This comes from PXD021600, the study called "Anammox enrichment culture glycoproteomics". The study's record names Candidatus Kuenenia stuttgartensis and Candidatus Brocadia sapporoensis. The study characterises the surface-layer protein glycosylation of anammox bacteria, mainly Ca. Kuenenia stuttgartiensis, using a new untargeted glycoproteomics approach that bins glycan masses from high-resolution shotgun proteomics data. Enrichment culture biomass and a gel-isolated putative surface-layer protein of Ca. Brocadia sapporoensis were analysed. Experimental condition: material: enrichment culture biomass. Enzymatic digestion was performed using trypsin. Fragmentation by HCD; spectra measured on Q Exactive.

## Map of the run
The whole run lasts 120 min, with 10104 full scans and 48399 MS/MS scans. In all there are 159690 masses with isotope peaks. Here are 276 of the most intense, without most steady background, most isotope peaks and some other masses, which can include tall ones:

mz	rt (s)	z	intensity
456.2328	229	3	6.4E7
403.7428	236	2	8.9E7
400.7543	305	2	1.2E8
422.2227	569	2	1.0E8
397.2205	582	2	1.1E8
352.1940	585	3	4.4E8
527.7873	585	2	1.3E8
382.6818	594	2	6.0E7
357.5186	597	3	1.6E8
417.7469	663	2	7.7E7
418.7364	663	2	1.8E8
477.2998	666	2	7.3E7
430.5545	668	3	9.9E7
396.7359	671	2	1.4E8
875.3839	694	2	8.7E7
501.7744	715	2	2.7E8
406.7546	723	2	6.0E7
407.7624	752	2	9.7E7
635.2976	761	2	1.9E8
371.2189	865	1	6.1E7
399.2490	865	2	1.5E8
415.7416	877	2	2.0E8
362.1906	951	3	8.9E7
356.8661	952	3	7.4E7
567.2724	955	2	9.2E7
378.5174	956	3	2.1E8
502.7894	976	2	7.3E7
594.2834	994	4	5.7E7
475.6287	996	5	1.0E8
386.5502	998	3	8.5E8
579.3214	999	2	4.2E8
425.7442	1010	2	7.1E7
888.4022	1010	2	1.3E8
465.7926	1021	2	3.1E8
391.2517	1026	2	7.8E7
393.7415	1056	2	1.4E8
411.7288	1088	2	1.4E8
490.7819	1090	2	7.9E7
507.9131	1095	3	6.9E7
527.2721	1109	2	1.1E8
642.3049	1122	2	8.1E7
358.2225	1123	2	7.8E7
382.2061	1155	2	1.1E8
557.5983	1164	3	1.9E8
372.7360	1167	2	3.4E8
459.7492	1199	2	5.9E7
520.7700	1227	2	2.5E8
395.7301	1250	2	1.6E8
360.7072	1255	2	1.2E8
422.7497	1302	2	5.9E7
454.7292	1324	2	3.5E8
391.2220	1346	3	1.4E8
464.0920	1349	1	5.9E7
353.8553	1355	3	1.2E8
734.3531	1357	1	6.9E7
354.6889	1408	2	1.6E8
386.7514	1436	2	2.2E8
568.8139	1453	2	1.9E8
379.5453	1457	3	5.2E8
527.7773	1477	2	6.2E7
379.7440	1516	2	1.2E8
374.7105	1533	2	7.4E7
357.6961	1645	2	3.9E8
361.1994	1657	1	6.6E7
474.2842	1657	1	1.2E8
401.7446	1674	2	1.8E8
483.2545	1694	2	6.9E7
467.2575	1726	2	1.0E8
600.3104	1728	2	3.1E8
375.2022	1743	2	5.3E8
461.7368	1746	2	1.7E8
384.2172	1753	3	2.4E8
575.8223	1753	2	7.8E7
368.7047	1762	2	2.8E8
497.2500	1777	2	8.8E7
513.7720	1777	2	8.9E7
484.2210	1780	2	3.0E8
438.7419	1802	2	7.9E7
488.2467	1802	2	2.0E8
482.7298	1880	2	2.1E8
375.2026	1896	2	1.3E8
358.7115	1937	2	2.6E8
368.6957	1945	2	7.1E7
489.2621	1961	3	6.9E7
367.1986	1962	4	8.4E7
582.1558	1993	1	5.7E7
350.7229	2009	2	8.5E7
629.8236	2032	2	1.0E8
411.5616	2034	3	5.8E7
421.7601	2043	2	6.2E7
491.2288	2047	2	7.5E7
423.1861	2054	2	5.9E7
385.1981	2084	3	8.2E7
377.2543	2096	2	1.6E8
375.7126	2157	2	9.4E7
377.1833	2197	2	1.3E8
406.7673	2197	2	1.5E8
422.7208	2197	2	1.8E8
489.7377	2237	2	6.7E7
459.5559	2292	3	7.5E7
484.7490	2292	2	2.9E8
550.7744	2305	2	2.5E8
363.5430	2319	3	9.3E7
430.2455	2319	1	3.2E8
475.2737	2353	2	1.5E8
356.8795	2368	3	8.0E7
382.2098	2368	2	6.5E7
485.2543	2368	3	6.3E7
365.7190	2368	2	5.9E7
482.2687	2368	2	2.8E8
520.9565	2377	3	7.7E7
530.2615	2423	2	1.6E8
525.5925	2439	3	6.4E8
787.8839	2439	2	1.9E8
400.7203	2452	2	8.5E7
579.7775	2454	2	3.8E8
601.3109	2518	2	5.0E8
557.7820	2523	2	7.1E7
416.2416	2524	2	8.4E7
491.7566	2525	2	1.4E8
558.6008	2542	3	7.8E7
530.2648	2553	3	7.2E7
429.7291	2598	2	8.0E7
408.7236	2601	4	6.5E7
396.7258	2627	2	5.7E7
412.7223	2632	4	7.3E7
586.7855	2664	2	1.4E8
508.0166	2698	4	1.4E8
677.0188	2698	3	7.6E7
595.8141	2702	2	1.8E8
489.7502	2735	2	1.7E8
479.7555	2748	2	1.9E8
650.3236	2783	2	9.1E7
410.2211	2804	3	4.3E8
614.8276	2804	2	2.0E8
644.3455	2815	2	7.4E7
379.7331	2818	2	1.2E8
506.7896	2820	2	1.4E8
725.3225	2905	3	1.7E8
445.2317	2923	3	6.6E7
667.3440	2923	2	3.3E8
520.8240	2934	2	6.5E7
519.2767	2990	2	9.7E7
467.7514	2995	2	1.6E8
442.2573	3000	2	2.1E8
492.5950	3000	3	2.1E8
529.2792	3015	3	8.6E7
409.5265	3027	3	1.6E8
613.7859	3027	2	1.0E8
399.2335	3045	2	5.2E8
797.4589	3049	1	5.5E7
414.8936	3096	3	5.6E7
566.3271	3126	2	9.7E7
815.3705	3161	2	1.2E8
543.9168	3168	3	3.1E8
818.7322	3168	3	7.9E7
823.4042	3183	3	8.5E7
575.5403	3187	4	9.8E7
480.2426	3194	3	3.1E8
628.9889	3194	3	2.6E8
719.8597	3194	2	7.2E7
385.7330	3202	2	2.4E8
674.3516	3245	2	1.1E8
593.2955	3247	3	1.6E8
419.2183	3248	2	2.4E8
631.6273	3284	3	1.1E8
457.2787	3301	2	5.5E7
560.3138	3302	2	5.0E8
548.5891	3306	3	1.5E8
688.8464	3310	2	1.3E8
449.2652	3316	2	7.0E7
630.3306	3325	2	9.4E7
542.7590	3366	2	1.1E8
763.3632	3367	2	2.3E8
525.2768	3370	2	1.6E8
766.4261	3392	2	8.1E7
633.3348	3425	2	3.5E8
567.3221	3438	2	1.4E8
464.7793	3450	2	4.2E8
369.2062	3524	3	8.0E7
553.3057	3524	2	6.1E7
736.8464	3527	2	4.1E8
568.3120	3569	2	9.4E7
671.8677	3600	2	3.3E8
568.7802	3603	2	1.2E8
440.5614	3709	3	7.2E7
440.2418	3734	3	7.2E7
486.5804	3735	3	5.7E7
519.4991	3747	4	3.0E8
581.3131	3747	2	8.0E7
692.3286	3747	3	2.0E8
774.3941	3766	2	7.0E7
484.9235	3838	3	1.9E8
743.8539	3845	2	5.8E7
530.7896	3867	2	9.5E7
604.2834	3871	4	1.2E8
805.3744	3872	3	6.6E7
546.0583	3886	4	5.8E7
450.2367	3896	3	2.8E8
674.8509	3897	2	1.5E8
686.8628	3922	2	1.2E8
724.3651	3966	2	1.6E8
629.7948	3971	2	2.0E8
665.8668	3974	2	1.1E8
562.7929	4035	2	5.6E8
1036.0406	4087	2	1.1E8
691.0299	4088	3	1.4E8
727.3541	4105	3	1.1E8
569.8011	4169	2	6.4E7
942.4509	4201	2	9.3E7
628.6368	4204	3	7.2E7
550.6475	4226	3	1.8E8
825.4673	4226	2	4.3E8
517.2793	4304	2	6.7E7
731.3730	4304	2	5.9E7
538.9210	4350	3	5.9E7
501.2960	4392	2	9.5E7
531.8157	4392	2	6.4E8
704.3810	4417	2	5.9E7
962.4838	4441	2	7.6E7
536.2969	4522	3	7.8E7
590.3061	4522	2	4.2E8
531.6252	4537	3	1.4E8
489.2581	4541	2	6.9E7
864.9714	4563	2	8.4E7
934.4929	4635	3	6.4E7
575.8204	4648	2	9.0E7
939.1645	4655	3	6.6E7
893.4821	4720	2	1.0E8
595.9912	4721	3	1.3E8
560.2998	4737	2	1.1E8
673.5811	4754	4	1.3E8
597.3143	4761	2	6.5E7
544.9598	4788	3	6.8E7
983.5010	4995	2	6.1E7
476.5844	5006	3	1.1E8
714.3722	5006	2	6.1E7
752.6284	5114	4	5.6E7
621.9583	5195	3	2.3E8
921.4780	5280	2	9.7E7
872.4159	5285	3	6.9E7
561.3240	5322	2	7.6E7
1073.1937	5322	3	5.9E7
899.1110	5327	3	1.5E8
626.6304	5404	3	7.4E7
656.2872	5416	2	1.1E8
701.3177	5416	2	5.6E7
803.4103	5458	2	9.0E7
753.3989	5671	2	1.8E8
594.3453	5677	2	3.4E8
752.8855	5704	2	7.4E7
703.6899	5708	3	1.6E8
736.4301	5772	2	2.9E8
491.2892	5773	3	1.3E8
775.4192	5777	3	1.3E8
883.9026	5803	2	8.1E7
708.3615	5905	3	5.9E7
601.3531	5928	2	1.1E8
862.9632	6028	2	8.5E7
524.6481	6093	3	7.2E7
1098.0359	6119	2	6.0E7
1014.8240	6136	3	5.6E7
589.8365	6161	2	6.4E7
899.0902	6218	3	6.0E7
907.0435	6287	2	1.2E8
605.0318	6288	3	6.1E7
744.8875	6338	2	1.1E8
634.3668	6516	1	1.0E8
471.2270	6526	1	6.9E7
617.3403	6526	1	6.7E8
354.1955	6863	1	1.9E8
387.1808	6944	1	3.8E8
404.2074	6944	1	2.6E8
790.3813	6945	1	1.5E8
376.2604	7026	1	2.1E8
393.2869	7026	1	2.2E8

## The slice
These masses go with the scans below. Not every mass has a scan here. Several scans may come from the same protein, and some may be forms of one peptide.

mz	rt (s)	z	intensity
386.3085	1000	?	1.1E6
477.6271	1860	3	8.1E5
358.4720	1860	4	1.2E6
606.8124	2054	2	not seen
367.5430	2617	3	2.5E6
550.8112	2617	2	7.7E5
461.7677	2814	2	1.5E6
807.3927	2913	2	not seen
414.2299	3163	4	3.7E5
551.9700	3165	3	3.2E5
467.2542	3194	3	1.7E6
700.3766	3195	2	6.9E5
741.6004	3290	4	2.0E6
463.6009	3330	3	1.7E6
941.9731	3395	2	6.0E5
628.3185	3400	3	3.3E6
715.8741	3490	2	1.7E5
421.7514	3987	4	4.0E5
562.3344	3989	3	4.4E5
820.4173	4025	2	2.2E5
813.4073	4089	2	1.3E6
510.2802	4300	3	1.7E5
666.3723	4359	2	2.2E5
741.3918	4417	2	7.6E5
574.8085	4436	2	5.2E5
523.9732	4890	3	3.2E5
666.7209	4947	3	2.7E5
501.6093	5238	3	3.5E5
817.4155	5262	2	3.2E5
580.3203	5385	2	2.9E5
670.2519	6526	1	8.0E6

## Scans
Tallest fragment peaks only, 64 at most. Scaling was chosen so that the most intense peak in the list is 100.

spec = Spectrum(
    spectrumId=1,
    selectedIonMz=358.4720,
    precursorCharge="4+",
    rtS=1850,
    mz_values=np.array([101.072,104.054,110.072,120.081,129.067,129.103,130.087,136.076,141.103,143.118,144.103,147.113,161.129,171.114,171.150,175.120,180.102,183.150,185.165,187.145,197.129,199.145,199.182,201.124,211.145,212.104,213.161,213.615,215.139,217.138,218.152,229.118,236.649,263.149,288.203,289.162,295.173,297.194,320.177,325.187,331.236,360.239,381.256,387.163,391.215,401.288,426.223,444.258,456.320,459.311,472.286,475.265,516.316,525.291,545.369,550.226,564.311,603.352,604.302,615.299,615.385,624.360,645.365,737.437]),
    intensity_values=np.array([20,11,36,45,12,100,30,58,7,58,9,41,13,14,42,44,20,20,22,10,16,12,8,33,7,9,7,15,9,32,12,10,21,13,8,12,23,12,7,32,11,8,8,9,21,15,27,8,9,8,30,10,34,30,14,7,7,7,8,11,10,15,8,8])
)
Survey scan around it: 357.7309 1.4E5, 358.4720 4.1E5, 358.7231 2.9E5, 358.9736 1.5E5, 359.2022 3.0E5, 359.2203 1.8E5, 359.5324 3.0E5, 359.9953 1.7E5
Possible sequences:
1. QLKPGGILVVHNR: 99%
Protein: Aconitate hydratase A (acnA, Q1Q0V3, Kuenenia stuttgartiensis)
Ions assigned: 175.120: y1 | 110.072: immonium H | 525.291: y4 | 426.223: y3 | 101.072: a1 | 213.615: y3++ | 624.360: y5 | 263.149: y4++ | 289.162: y2 | 737.437: y6 | 564.311: b6-NH3

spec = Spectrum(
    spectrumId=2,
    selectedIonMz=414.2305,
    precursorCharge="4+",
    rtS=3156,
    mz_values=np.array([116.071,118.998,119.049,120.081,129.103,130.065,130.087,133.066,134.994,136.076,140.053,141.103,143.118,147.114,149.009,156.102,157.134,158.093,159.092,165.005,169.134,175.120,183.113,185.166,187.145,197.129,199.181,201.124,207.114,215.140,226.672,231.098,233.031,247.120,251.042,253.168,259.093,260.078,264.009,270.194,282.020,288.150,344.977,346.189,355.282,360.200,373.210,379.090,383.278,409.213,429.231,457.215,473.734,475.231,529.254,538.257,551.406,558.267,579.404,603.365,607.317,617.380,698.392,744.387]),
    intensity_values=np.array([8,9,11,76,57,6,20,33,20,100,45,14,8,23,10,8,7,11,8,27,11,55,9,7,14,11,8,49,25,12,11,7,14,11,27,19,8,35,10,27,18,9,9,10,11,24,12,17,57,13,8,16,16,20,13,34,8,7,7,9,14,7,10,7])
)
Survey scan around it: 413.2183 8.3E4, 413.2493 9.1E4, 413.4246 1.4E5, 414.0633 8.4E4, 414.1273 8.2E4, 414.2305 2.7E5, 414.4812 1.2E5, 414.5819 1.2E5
Possible sequences:
1. IRIPVEELEERDR: 99%
Protein: Uncharacterized protein (KsCSTR_31700, Q1Q4X4, Kuenenia stuttgartiensis)
Ions assigned: 383.278: b3 | 175.120: y1 | 538.257: y8++ | 270.194: b2 | 253.168: b2-NH3 | 473.734: y7++ | 529.254: y8-H2O++ | 409.213: y6++ | 158.093: y1-NH3 | 355.282: a3 | 288.150: y4++ | 551.406: a5 | 558.267: y4-NH3 | 579.404: b5

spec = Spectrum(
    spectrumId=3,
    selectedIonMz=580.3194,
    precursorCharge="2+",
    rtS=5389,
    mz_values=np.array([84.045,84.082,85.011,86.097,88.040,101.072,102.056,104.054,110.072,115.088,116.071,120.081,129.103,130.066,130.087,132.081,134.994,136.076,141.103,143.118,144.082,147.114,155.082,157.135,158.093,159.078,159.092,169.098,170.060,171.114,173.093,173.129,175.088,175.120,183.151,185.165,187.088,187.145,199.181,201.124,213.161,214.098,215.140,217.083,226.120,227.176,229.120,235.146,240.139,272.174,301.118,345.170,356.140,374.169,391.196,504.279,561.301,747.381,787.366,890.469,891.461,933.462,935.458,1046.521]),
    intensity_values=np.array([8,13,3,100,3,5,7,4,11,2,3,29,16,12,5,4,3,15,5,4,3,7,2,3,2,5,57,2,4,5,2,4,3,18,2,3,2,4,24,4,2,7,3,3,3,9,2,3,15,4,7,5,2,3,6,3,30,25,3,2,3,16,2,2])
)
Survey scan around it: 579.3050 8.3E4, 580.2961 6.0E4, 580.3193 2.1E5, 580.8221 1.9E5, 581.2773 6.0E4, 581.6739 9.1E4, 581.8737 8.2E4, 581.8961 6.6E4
Possible sequences:
1. LLWWGISER: 99%
Protein: Uncharacterized protein (KsCSTR_31700, Q1Q4X4, Kuenenia stuttgartiensis)
Ions assigned: 86.097: immonium L/I | 159.092: immonium W | 561.301: y5 | 747.381: y6 | 199.181: a2 | 175.120: y1 | 933.462: y7 | 227.176: b2 | 84.045: immonium E-H2O | 102.056: immonium E | 391.196: y3 | 171.114: internal GI | 201.124: internal IS | 143.118: internal GI-CO | 173.129: internal IS-CO | 374.169: y3-NH3 | 504.279: y4 | 217.083: internal SE | 158.093: y1-NH3

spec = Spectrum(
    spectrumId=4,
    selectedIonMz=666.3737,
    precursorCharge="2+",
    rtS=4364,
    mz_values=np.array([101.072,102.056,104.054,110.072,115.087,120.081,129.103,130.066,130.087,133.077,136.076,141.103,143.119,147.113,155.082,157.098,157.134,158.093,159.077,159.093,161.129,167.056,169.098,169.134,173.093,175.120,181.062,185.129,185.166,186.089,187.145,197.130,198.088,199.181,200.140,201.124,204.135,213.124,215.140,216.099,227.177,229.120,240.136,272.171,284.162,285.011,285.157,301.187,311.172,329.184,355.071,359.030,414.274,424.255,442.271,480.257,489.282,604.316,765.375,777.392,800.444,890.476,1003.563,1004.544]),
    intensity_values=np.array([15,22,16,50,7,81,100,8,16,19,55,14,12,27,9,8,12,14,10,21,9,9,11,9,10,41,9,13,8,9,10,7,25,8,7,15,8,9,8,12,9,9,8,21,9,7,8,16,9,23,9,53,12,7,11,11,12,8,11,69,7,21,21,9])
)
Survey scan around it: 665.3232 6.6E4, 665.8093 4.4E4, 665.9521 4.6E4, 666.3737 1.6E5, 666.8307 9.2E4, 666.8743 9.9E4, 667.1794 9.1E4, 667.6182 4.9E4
Possible sequences:
1. GSAILLPAESFAR: 99%
Protein: DNA polymerase III subunit gamma/tau (dnaX, Q1Q394, Kuenenia stuttgartiensis)
Ions assigned: 120.081: immonium F | 777.392: y7 | 175.120: y1 | 198.088: b3-H2O | 329.184: b4 | 102.056: immonium E | 890.476: y8 | 1003.563: y9 | 301.187: a4 | 158.093: y1-NH3 | 216.099: b3 | 414.274: a5 | 442.271: b5 | 480.257: y4 | 311.172: b4-H2O | 424.255: b5-H2O

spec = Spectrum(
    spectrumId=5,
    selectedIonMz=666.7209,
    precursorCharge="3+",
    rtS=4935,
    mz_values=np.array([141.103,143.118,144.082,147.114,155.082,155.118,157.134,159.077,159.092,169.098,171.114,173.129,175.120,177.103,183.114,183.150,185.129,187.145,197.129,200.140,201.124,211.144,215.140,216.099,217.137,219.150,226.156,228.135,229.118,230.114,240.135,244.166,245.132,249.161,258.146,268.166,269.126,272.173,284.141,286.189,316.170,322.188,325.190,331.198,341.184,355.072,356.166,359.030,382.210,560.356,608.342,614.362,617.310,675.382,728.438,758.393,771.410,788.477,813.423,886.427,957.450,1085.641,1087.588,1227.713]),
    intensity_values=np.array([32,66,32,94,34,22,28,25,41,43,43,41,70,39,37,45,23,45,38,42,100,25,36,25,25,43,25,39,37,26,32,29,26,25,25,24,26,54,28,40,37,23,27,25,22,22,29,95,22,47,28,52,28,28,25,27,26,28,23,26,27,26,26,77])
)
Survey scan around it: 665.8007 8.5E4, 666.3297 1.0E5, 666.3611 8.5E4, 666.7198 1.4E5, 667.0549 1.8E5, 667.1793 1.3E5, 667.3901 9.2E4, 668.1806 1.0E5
Possible sequences:
1. ITQMLAIPATAVLDTGVRK: 90%
Protein: Uncharacterized protein (KsCSTR_31700, Q1Q4X4, Kuenenia stuttgartiensis)
Ions assigned: 147.114: y1 | 1227.713: y12 | 614.362: y12++ | 560.356: y5 | 187.145: a2 | 286.189: y2-NH3 | 197.129: b2-H2O | 316.170: internal MLA | 215.140: b2 | 240.135: internal TGV-H2O | 675.382: y6 | 325.190: b3-H2O | 258.146: internal TGV | 341.184: internal PATA

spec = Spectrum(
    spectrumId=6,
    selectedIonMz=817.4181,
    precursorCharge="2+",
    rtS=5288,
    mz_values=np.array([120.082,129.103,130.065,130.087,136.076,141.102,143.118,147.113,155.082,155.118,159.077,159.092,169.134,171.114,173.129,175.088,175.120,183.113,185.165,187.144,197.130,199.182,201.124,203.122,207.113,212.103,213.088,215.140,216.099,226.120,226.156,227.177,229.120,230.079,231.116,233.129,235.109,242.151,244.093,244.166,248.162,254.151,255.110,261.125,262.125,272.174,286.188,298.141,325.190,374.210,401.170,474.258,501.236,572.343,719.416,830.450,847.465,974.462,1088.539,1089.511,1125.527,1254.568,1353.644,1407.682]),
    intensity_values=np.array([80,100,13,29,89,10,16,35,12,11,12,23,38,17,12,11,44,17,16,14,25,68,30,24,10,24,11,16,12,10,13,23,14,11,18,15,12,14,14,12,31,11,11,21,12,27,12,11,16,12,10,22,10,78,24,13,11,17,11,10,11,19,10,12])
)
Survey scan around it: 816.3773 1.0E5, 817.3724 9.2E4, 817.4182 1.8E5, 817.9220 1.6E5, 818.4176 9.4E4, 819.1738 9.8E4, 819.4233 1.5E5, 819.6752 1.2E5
Possible sequences:
1. ILGDDC[Carbamidomethyl]LQFPNITK: 90%
Protein: Beta sliding clamp (dnaN, A0A2C9CIQ4, Kuenenia stuttgartiensis)
Ions assigned: 129.103: y1-H2O | 120.082: immonium F | 572.343: y5 | 199.182: a2 | 147.113: y1 | 248.162: y2 | 130.087: y1-NH3 | 719.416: y6 | 227.177: b2 | 325.190: internal PNI | 830.450: y7-NH3 | 847.465: y7 | 401.170: internal LGDD

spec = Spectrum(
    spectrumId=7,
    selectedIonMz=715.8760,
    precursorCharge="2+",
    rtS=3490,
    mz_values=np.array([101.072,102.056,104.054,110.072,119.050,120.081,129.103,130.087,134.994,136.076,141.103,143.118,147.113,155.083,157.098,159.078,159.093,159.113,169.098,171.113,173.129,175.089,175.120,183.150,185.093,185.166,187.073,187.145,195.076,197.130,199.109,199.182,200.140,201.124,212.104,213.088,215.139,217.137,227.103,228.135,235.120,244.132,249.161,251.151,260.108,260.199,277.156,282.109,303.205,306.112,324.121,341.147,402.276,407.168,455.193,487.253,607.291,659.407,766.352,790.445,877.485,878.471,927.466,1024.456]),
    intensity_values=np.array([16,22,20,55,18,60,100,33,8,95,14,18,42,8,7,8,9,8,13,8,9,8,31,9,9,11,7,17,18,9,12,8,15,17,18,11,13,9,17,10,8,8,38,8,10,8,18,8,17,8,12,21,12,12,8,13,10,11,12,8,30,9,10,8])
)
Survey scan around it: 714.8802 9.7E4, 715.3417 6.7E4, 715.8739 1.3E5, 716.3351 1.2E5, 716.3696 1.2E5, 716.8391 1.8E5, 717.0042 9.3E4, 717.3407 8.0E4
Possible sequences:
1. NPENVSMSGIVGVK: 99%
Protein: Beta sliding clamp (dnaN, A0A2C9CIQ4, Kuenenia stuttgartiensis)
Ions assigned: 129.103: y1-H2O | 147.113: y1 | 130.087: y1-NH3 | 877.485: y9 | 102.056: immonium E | 341.147: b3 | 104.054: immonium M | 212.104: b2 | 195.076: b2-NH3 | 303.205: y3 | 324.121: b3-NH3 | 402.276: y4 | 659.407: y7 | 455.193: b4 | 306.112: internal SMS | 790.445: y8

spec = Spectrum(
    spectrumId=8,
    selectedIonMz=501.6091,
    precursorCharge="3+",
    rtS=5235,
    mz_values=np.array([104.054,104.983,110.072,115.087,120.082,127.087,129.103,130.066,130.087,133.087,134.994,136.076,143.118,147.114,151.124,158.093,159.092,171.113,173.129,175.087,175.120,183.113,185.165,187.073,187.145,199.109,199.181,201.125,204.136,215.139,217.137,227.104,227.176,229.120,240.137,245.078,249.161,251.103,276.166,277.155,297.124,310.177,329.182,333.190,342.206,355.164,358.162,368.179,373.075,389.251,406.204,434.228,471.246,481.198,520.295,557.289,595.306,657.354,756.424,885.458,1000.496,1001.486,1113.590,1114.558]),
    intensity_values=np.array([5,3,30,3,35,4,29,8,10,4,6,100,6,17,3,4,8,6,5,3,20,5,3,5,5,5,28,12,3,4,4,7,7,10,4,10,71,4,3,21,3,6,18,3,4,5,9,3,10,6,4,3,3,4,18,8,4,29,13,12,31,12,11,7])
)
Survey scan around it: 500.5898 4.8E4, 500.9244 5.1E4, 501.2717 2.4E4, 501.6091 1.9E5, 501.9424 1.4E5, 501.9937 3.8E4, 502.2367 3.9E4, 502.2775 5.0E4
Possible sequences:
1. IYIIDEVHMLTR: 99%
Protein: DNA polymerase III subunit gamma/tau (dnaX, Q1Q394, Kuenenia stuttgartiensis)
Ions assigned: 136.076: immonium Y | 249.161: a2 | 1000.496: y8 | 110.072: immonium H | 657.354: y5 | 199.181: internal II-CO | 277.155: b2 | 175.120: y1 | 329.182: y5++ | 520.295: y4 | 756.424: y6 | 201.125: internal ID-CO | 885.458: y7 | 1113.590: y9 | 245.078: internal DE | 229.120: internal ID | 358.162: internal IDE | 557.289: y9++ | 227.176: internal II | 1114.558: b9 | 389.251: y3 | 187.145: internal LT-CO | 104.054: immonium M | 342.206: internal IID | 158.093: y1-NH3 | 215.139: internal LT | 471.246: internal IIDE | 368.179: internal VHM | 434.228: y7-H2O++ | 276.166: y2

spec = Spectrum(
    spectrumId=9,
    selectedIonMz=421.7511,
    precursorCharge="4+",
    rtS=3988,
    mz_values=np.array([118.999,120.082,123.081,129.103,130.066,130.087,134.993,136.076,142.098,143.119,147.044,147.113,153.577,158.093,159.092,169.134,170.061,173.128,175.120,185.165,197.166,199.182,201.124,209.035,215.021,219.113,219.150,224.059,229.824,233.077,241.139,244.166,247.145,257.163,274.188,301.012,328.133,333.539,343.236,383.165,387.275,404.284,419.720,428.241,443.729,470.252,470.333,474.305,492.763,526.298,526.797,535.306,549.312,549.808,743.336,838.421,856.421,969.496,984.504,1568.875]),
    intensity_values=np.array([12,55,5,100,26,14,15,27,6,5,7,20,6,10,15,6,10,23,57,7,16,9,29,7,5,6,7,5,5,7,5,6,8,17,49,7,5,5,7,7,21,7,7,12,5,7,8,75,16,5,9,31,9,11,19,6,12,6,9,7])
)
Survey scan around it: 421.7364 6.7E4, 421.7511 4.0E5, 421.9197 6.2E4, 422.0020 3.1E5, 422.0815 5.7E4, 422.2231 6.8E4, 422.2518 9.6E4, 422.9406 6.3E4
Possible sequences:
1. KIEVNRDELLSIVR: 99%
Protein: Beta sliding clamp (dnaN, A0A2C9CIQ4, Kuenenia stuttgartiensis)
Ions assigned: 474.305: y4 | 175.120: y1 | 274.188: y2 | 387.275: y3 | 257.163: y2-NH3 | 492.763: b8++ | 428.241: b7++ | 549.808: b9++ isotope | 158.093: y1-NH3 | 549.312: b9++ | 984.504: b8 | 343.236: a3 | 419.720: b7-NH3++

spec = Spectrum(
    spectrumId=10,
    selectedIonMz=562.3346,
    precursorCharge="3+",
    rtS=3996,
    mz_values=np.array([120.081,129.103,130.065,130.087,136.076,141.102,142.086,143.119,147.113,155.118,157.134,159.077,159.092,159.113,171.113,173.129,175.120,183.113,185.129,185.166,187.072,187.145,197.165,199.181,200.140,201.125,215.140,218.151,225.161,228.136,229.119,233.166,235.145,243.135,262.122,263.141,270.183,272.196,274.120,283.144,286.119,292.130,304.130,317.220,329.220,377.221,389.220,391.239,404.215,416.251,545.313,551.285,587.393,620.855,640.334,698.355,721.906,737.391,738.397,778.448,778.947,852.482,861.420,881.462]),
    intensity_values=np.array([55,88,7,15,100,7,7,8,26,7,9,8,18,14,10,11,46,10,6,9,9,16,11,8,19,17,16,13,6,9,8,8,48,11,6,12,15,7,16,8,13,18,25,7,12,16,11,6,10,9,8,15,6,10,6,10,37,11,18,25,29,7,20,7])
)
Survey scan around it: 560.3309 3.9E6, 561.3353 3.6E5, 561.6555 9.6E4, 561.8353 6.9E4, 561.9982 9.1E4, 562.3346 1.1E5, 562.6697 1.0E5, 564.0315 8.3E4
Possible sequences:
1. KIEVNRDELLSIVR selected as M+1: 75%
2. other: 25%
Protein: Beta sliding clamp (dnaN, A0A2C9CIQ4, Kuenenia stuttgartiensis), if the peptide is right
Ions assigned: 175.120: y1 | 721.906: y12++ | 778.947: y13++ isotope | 778.448: y13++ | 225.161: b2-NH3 | 587.393: y5

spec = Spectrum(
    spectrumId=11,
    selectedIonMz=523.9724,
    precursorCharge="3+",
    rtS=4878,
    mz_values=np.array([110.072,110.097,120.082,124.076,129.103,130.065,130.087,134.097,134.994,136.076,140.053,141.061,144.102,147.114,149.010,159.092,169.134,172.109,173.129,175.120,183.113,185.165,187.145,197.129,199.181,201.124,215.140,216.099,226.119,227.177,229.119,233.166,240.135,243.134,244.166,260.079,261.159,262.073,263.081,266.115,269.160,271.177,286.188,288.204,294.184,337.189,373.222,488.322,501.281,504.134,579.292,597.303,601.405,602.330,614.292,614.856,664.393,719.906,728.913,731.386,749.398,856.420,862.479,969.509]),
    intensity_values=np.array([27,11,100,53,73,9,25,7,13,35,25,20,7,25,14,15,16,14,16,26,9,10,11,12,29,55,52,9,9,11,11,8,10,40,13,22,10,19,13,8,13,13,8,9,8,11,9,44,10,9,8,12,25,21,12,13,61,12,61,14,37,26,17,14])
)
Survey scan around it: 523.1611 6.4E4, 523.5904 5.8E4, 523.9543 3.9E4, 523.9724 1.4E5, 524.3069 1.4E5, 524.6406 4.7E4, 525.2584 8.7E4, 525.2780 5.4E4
Possible sequences:
1. IEVNRDELLSIVR[Methyl]: 80%
2. other: 20%
Protein: Beta sliding clamp (dnaN, A0A2C9CIQ4, Kuenenia stuttgartiensis), if the peptide is right
Ions assigned: 664.393: y11++ | 728.913: y12++ | 215.140: a2 | 488.322: y4 | 243.134: b2 | 856.420: b7 | 601.405: y5 | 969.509: b8 | 172.109: y1-NH3 | 614.856: y10++ | 271.177: y2-NH3 | 719.906: y12-H2O++ | 288.204: y2

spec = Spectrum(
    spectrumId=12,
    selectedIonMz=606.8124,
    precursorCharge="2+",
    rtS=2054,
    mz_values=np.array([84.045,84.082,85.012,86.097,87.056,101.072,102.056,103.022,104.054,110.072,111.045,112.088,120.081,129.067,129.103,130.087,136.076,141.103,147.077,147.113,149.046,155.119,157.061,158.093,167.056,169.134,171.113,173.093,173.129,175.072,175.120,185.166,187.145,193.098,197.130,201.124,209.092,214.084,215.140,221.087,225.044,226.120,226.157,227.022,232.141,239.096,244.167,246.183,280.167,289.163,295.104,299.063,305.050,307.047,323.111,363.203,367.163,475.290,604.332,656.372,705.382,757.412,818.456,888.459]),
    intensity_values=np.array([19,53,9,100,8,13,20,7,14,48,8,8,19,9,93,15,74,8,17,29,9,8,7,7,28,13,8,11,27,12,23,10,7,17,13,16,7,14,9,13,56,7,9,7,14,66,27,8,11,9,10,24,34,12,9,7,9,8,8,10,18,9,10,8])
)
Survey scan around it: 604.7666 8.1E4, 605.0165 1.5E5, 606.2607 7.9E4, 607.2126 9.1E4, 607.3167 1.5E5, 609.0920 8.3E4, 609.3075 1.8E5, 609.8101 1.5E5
Possible sequences:
1. SSGYLTEGATVK: 99%
Protein: Uncharacterized protein (KSMBR1_3162, A0A2C9CIB4, Kuenenia stuttgartiensis)
Ions assigned: 86.097: immonium L/I | 129.103: y1-H2O | 136.076: immonium Y | 84.082: immonium K-NH3 | 147.113: y1 | 102.056: immonium E | 84.045: immonium E-H2O | 705.382: y7 | 147.077: a2 | 130.087: y1-NH3 | 214.084: b3-H2O | 175.072: b2 | 246.183: y2 | 475.290: y5 | 604.332: y6 | 157.061: b2-H2O

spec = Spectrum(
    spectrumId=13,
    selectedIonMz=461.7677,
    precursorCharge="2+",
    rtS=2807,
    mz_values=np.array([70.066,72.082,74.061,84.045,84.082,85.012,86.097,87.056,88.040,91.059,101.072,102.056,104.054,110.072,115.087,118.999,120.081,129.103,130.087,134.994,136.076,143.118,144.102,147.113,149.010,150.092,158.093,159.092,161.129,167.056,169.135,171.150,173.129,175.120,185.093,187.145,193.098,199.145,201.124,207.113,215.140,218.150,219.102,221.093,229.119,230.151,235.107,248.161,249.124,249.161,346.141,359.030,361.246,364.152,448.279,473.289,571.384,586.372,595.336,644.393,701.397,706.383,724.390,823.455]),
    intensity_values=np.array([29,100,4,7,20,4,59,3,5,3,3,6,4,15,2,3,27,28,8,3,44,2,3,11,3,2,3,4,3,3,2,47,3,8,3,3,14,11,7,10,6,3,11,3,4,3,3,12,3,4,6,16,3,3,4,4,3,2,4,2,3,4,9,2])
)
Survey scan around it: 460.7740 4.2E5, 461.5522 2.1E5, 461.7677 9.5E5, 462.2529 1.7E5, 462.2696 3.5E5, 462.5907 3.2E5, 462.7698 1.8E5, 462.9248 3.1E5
Possible sequences:
1. VVEFSLTK: 99%
Protein: Beta sliding clamp (dnaN, A0A2C9CIQ4, Kuenenia stuttgartiensis)
Ions assigned: 72.082: immonium V | 86.097: immonium L/I | 171.150: a2 | 129.103: y1-H2O | 120.081: immonium F | 84.082: immonium K-NH3 | 248.161: y2 | 199.145: b2 | 147.113: y1 | 207.113: internal FS-CO | 724.390: y6 | 130.087: y1-NH3 | 201.124: internal SL | 84.045: immonium E-H2O | 215.140: internal LT | 102.056: immonium E | 346.141: internal EFS-H2O | 448.279: y4 | 229.119: internal VE | 706.383: y6-H2O | 74.061: immonium T | 230.151: y2-H2O | 361.246: y3 | 364.152: internal EFS | 173.129: internal SL-CO | 235.107: internal FS | 187.145: internal LT-CO | 823.455: y7

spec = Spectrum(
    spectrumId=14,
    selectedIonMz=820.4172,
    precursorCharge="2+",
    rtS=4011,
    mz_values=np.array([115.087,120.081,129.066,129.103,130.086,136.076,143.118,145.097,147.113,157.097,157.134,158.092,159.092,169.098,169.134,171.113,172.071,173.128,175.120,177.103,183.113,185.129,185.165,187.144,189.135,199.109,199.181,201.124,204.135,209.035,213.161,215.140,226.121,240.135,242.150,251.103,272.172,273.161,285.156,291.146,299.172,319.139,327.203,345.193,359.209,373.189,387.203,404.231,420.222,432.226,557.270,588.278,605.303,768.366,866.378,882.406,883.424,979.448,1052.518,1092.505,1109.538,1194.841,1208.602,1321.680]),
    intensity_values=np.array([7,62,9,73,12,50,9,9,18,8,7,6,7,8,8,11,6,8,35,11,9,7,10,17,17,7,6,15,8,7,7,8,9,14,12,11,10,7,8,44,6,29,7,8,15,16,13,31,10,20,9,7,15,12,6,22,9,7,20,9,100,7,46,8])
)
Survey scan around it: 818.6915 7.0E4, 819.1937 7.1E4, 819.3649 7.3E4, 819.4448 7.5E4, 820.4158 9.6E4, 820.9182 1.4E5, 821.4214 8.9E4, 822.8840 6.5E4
Possible sequences:
1. GGGFLVGGINYGQGSSR[Methyl]: 80%
2. other: 20%
Protein: Aconitate hydratase A (acnA, Q1Q0V3, Kuenenia stuttgartiensis), if the peptide is right
Ions assigned: 1109.538: y11 | 129.103: internal VG-CO | 120.081: immonium F | 136.076: immonium Y | 1208.602: y12 | 291.146: a4 | 404.231: a5 | 319.139: b4 | 882.406: y8 | 1052.518: y10 | 432.226: b5 | 189.135: y1 | 605.303: y6 | 768.366: y7 | 171.113: internal GI | 185.165: internal LV-CO | 420.222: y4 | 1092.505: y11-NH3 | 143.118: internal GI-CO | 1321.680: y13 | 345.193: y3-H2O | 285.156: internal GIN | 157.097: internal VG | 213.161: internal LV | 327.203: internal LVGG | 588.278: y6-NH3 | 172.071: b3

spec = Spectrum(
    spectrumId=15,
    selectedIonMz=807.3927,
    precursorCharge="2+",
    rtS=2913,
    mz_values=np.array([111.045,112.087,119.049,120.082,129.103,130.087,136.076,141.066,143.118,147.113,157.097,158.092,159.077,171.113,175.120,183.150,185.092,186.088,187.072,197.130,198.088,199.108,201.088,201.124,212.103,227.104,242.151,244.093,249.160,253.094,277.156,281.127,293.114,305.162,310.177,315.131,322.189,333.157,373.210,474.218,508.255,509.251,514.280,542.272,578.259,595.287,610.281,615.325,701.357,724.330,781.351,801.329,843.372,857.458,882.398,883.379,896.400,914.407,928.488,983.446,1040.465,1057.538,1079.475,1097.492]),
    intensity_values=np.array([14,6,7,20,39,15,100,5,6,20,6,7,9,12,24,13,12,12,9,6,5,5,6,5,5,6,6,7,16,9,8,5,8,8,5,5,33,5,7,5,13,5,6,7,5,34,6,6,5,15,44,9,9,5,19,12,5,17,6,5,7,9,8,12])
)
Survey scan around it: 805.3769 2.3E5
Possible sequences: no peptide assigned

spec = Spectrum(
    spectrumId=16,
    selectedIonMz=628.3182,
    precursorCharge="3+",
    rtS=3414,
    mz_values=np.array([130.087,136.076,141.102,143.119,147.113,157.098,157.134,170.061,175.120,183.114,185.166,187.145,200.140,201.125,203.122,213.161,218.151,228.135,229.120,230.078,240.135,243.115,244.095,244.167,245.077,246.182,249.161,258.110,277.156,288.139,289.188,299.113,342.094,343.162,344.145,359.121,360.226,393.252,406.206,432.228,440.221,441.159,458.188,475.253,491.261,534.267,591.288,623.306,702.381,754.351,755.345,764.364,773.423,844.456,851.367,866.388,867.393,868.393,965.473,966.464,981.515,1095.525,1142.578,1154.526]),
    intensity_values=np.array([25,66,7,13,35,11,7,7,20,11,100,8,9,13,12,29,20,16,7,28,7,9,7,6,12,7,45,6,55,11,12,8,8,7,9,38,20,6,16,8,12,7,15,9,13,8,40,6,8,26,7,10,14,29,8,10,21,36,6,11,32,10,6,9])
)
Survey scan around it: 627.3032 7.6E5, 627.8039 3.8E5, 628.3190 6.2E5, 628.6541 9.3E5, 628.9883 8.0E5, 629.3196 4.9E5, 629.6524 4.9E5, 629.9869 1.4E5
Possible sequences:
1. EKGGGFLVGGINYGQGSSR: 85%
2. other: 15%
Protein: Aconitate hydratase A (acnA, Q1Q0V3, Kuenenia stuttgartiensis)
Ions assigned: 136.076: immonium Y | 591.288: y6 | 868.393: y8 | 754.351: y7 | 175.120: y1 | 406.206: y4 | 228.135: internal GGI | 1095.525: y11 | 851.367: y8-NH3 | 534.267: y5 | 240.135: b2-H2O
Another precursor seems to contribute: VGMVNEDDFVK, 2+, precursor 626.80. Ions: 147.113: y1 | 157.098: b2 | 246.182: y2 | 288.139: b3 | 393.252: y3 | 623.306: y5 | 866.388: y7

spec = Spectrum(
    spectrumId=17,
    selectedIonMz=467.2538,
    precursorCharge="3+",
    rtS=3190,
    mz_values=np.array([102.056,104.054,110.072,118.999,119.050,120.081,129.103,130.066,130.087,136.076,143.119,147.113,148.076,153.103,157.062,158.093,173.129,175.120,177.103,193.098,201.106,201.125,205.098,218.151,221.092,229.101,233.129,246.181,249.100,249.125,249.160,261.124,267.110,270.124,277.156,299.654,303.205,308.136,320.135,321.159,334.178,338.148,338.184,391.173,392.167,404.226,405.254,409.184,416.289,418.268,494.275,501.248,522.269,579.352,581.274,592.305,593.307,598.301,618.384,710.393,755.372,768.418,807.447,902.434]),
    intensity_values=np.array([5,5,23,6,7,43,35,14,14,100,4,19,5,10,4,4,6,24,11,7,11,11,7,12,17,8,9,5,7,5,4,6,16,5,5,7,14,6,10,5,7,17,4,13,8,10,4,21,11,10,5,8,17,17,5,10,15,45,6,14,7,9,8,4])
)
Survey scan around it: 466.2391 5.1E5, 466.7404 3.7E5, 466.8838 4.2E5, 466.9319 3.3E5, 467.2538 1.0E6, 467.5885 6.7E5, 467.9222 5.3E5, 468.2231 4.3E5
Possible sequences:
1. EHAALAPMYLGVK: 99%
Protein: Aconitate hydratase A (acnA, Q1Q0V3, Kuenenia stuttgartiensis)
Ions assigned: 136.076: immonium Y | 129.103: y1-H2O | 110.072: immonium H | 409.184: b4 | 147.113: y1 | 522.269: b5 | 338.148: b3 | 579.352: y5 | 267.110: b2 | 593.307: b6 | 130.087: y1-NH3 | 303.205: y3 | 710.393: y6 | 391.173: b4-H2O | 416.289: y4 | 201.106: internal PM-CO | 404.226: y7++ | 320.135: b3-H2O | 229.101: internal PM | 392.167: internal PMY | 807.447: y7 | 249.100: b2-H2O | 205.098: b4++ | 334.178: internal YLG | 102.056: a1 | 494.275: a5 | 104.054: immonium M | 277.156: internal YL | 246.181: y2 | 249.160: internal YL-CO

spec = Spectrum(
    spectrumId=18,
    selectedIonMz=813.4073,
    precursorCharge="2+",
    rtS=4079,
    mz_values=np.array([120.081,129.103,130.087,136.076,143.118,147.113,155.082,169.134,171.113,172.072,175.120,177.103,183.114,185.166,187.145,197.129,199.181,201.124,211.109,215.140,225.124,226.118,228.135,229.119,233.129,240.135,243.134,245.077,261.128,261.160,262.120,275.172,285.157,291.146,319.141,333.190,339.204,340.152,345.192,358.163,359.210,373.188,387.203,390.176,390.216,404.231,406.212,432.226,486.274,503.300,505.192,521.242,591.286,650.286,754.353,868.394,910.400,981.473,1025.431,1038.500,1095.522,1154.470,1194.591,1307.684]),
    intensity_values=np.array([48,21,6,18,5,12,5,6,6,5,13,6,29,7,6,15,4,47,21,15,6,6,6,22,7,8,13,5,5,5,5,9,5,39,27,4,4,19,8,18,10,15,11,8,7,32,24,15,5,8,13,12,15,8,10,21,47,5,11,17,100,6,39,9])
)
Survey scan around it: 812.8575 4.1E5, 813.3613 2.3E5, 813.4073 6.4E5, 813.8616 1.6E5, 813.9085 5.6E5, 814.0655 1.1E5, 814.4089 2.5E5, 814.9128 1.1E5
Compared with scan 16, this peptide measures about 257.13 Da lighter. The peaks in common include scan 16's y1, y6, y7, y8 and y11.
Possible sequences:
1. GGGFLVGGINYGQGSSR: 99%
Protein: Aconitate hydratase A (acnA, Q1Q0V3, Kuenenia stuttgartiensis)
Ions assigned: 1095.522: y11 | 120.081: immonium F | 1194.591: y12 | 291.146: a4 | 404.231: a5 | 319.141: b4 | 868.394: y8 | 136.076: immonium Y | 1038.500: y10 | 432.226: b5 | 591.286: y6 | 175.120: y1 | 754.353: y7 | 1307.684: y13 | 228.135: internal GGI | 981.473: y9 | 285.157: internal GIN | 262.120: internal GGF | 172.072: b3
Another precursor seems to contribute: EVELEDPYEDMGAK, 2+, precursor 812.86. Ions: 147.113: y1 | 229.119: b2 | 275.172: y3 | 358.163: b3 | 406.212: y4 | 521.242: y5 | 650.286: y6 | 910.400: y8 | 1025.431: y9 | 1154.470: y10

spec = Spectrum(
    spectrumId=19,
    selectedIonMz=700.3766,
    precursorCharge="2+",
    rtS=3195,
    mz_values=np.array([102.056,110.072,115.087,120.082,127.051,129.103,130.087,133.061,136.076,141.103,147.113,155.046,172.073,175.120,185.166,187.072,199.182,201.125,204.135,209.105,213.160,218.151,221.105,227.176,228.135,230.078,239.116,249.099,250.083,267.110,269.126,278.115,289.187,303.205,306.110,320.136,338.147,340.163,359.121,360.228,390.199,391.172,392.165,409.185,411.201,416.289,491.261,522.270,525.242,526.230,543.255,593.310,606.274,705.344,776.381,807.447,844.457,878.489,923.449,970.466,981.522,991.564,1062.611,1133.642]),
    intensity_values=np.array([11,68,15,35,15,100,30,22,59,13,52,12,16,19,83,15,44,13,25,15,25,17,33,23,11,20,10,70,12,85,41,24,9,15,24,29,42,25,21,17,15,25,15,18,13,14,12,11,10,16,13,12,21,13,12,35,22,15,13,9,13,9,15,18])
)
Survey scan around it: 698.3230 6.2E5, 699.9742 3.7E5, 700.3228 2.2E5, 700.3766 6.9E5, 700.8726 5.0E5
Same neutral mass as scan 17, in a different charge state and at about the same time. Recurring here: that scan's b3, b4, b5, b6, y1, y3, y4 and y7.
Possible sequences:
1. EHAALAPMYLGVK: 99%
Protein: Aconitate hydratase A (acnA, Q1Q0V3, Kuenenia stuttgartiensis)
Ions assigned: 129.103: y1-H2O | 267.110: b2 | 249.099: b2-H2O | 110.072: immonium H | 136.076: immonium Y | 147.113: y1 | 338.147: b3 | 807.447: y7 | 130.087: y1-NH3 | 320.136: b3-H2O | 391.172: b4-H2O | 409.185: b4 | 1133.642: y11 | 1062.611: y10 | 209.105: internal HA | 392.165: internal PMY | 878.489: y8 | 303.205: y3 | 416.289: y4 | 411.201: b8++ | 593.310: b6 | 522.270: b5 | 102.056: a1 | 239.116: a2 | 991.564: y9

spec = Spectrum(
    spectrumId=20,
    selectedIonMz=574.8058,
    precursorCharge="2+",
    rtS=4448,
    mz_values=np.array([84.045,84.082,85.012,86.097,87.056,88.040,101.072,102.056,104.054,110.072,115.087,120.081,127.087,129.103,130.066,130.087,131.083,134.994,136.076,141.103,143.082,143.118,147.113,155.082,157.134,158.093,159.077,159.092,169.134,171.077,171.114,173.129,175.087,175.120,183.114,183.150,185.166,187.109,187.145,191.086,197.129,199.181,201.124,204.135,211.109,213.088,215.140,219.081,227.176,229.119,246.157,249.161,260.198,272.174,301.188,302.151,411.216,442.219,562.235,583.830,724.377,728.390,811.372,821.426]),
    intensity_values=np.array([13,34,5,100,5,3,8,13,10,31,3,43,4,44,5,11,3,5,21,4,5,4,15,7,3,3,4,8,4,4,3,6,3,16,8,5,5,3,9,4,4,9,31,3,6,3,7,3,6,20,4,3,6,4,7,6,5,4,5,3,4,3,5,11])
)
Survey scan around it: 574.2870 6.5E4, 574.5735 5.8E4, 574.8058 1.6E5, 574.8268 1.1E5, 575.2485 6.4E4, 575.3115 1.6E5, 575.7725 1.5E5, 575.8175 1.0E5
Possible sequences:
1. EVVPGFMELK: 99%
Protein: DNA polymerase III subunit gamma/tau (dnaX, Q1Q394, Kuenenia stuttgartiensis)
Ions assigned: 86.097: immonium L/I | 129.103: y1-H2O | 120.081: immonium F | 84.082: immonium K-NH3 | 201.124: a2 | 229.119: b2 | 147.113: y1 | 84.045: immonium E-H2O | 102.056: a1 | 821.426: y7 | 130.087: y1-NH3 | 104.054: immonium M | 155.082: internal PG | 260.198: y2 | 302.151: internal PGF | 211.109: b2-H2O | 411.216: y7++ | 562.235: internal PGFME | 197.129: internal VP | 127.087: internal PG-CO | 169.134: internal VP-CO | 724.377: y6

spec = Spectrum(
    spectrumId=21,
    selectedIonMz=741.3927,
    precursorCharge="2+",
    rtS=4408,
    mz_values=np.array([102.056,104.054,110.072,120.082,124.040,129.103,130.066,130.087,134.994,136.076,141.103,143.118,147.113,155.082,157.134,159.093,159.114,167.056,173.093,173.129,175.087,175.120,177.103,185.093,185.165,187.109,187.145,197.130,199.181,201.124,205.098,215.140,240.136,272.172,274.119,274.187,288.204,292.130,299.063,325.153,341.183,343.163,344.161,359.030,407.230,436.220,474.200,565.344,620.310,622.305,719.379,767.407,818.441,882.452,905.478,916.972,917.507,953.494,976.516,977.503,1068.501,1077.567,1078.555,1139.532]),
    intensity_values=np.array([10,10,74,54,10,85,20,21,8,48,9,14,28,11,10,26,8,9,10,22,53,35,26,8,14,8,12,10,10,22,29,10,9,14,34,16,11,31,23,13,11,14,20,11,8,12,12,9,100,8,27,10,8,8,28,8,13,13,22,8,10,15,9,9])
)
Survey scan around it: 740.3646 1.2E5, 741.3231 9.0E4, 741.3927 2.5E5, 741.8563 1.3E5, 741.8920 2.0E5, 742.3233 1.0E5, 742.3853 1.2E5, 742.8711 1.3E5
Possible sequences:
1. GFSLTASVVPSSAMK: 99%
Protein: Beta sliding clamp (dnaN, A0A2C9CIQ4, Kuenenia stuttgartiensis)
Ions assigned: 620.310: y6 | 129.103: y1-H2O | 120.082: immonium F | 274.119: b3-H2O | 292.130: b3 | 205.098: b2 | 147.113: y1 | 905.478: y9 | 719.379: y7 | 177.103: a2 | 976.516: y10 | 130.087: y1-NH3 | 1077.567: y11 | 343.163: internal PSSA | 436.220: y4 | 474.200: internal PSSAM | 104.054: immonium M | 818.441: y8

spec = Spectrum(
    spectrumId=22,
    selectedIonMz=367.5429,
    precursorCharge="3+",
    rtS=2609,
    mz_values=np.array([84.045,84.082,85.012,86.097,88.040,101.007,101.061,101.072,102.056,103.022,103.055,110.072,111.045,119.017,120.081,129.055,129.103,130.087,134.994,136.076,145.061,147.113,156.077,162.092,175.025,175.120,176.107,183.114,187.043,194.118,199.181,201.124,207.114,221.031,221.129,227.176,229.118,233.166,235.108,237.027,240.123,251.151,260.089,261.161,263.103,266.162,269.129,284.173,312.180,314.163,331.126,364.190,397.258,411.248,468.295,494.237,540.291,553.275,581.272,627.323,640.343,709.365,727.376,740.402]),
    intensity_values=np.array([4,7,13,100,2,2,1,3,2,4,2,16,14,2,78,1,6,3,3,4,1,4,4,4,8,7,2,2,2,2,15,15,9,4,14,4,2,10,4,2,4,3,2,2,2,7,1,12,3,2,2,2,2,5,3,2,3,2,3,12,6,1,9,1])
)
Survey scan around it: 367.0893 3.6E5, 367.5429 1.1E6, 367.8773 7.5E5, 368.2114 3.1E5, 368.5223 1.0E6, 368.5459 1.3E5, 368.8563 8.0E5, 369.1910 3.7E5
Possible sequences:
1. ILFSGDALHK: 99%
Protein: Beta sliding clamp (dnaN, A0A2C9CIQ4, Kuenenia stuttgartiensis)
Ions assigned: 86.097: immonium L/I | 120.081: immonium F | 110.072: immonium H | 199.181: a2 | 284.173: y2 | 233.166: internal LF-CO | 727.376: y7 | 207.114: internal FS-CO | 84.082: immonium K-NH3 | 266.162: y2-H2O | 129.103: y1-H2O | 640.343: y6 | 147.113: y1 | 235.108: internal FS | 227.176: b2 | 130.087: y1-NH3 | 468.295: y4 | 251.151: internal LH | 397.258: y3 | 88.040: immonium D | 260.089: internal SGD | 331.126: internal SGDA | 364.190: y7++ | 261.161: internal LF | 709.365: y7-H2O | 145.061: internal SG
Another precursor seems to contribute: TFDLSEVHR, 3+, precursor 368.52. Ions: 175.120: y1 | 312.180: y2 | 411.248: y3 | 540.291: y4 | 627.323: y5 | 740.402: y6

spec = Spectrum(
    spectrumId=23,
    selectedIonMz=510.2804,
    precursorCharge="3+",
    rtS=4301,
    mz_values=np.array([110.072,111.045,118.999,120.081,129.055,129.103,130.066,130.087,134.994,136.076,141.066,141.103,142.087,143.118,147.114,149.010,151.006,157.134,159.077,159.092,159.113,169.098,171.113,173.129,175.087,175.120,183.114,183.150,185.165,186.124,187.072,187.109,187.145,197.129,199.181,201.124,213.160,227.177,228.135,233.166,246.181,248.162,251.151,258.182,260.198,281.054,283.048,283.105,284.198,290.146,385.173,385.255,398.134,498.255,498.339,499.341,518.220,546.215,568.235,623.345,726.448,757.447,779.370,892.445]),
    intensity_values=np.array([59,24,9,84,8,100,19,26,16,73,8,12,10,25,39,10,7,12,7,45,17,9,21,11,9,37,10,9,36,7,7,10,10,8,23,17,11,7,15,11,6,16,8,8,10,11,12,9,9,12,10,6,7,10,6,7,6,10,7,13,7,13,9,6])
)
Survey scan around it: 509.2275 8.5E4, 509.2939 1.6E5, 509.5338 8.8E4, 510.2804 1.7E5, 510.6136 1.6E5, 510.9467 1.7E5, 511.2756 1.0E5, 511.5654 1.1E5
Possible sequences:
1. MNYHILPATDLIK: 90%
Protein: 6-phosphogluconolactonase (pgl, Q1PUZ3, Kuenenia stuttgartiensis)
Ions assigned: 129.103: y1-H2O | 136.076: immonium Y | 110.072: immonium H | 147.114: y1 | 130.087: y1-NH3 | 757.447: y7 | 260.198: y2 | 546.215: b4 | 187.145: y3++ | 498.255: internal PATDL | 385.173: internal PATD | 518.220: a4

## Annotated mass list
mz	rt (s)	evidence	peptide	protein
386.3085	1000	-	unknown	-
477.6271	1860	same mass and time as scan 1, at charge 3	QLKPGGILVVHNR	acnA
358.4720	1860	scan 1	QLKPGGILVVHNR	acnA
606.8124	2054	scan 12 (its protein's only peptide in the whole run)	SSGYLTEGATVK	Uncharacterized protein (A0A2C9CIB4) (rests on one peptide)
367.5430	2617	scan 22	ILFSGDALHK	dnaN
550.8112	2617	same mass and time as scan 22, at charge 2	ILFSGDALHK	dnaN
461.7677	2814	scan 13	VVEFSLTK	dnaN
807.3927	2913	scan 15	unknown	-
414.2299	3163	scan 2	IRIPVEELEERDR	Uncharacterized protein (Q1Q4X4)
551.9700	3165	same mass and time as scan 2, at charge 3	IRIPVEELEERDR	Uncharacterized protein (Q1Q4X4)
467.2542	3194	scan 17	EHAALAPMYLGVK	acnA
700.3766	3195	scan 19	EHAALAPMYLGVK	acnA
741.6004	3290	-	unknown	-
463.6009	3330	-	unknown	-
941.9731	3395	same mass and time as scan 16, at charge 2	EKGGGFLVGGINYGQGSSR	acnA
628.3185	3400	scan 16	EKGGGFLVGGINYGQGSSR	acnA
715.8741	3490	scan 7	NPENVSMSGIVGVK	dnaN
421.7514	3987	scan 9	KIEVNRDELLSIVR	dnaN
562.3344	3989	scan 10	KIEVNRDELLSIVR selected as M+1 (uncertain)	dnaN, if the peptide is right
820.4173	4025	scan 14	GGGFLVGGINYGQGSSR[Methyl] (uncertain)	acnA, if the peptide is right
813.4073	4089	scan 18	GGGFLVGGINYGQGSSR	acnA
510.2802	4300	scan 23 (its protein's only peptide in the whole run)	MNYHILPATDLIK	pgl (rests on one peptide)
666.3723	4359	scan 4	GSAILLPAESFAR	dnaX
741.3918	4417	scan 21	GFSLTASVVPSSAMK	dnaN
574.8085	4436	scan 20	EVVPGFMELK	dnaX
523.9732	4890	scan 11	IEVNRDELLSIVR[Methyl] (uncertain)	dnaN, if the peptide is right
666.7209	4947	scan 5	ITQMLAIPATAVLDTGVRK	Uncharacterized protein (Q1Q4X4)
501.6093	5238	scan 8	IYIIDEVHMLTR	dnaX
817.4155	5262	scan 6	ILGDDC[Carbamidomethyl]LQFPNITK	dnaN
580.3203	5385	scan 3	LLWWGISER	Uncharacterized protein (Q1Q4X4)
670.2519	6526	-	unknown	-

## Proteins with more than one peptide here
- Scans 1, 16, 17, 18 and 19: 4 peptides of Aconitate hydratase A (acnA, Q1Q0V3, Kuenenia stuttgartiensis). These scans cover residues 517-548 and 596-608 of its 641 residues. Scan 14 may belong here too.
- Scans 2, 3 and 5: 3 peptides of Uncharacterized protein (KsCSTR_31700, Q1Q4X4, Kuenenia stuttgartiensis). These scans cover residues 222-230, 354-366 and 571-589 of its 659 residues.
- Scans 4, 8 and 20: 3 peptides of DNA polymerase III subunit gamma/tau (dnaX, Q1Q394, Kuenenia stuttgartiensis). These scans cover residues 122-133, 389-401 and 496-505 of its 558 residues.
- Scans 6, 7, 9, 13, 21 and 22: 6 peptides of Beta sliding clamp (dnaN, A0A2C9CIQ4, Kuenenia stuttgartiensis). These scans cover residues 3-27, 108-121, 186-199, 256-269 and 281-288 of its 366 residues. Scans 10 and 11 may belong here too.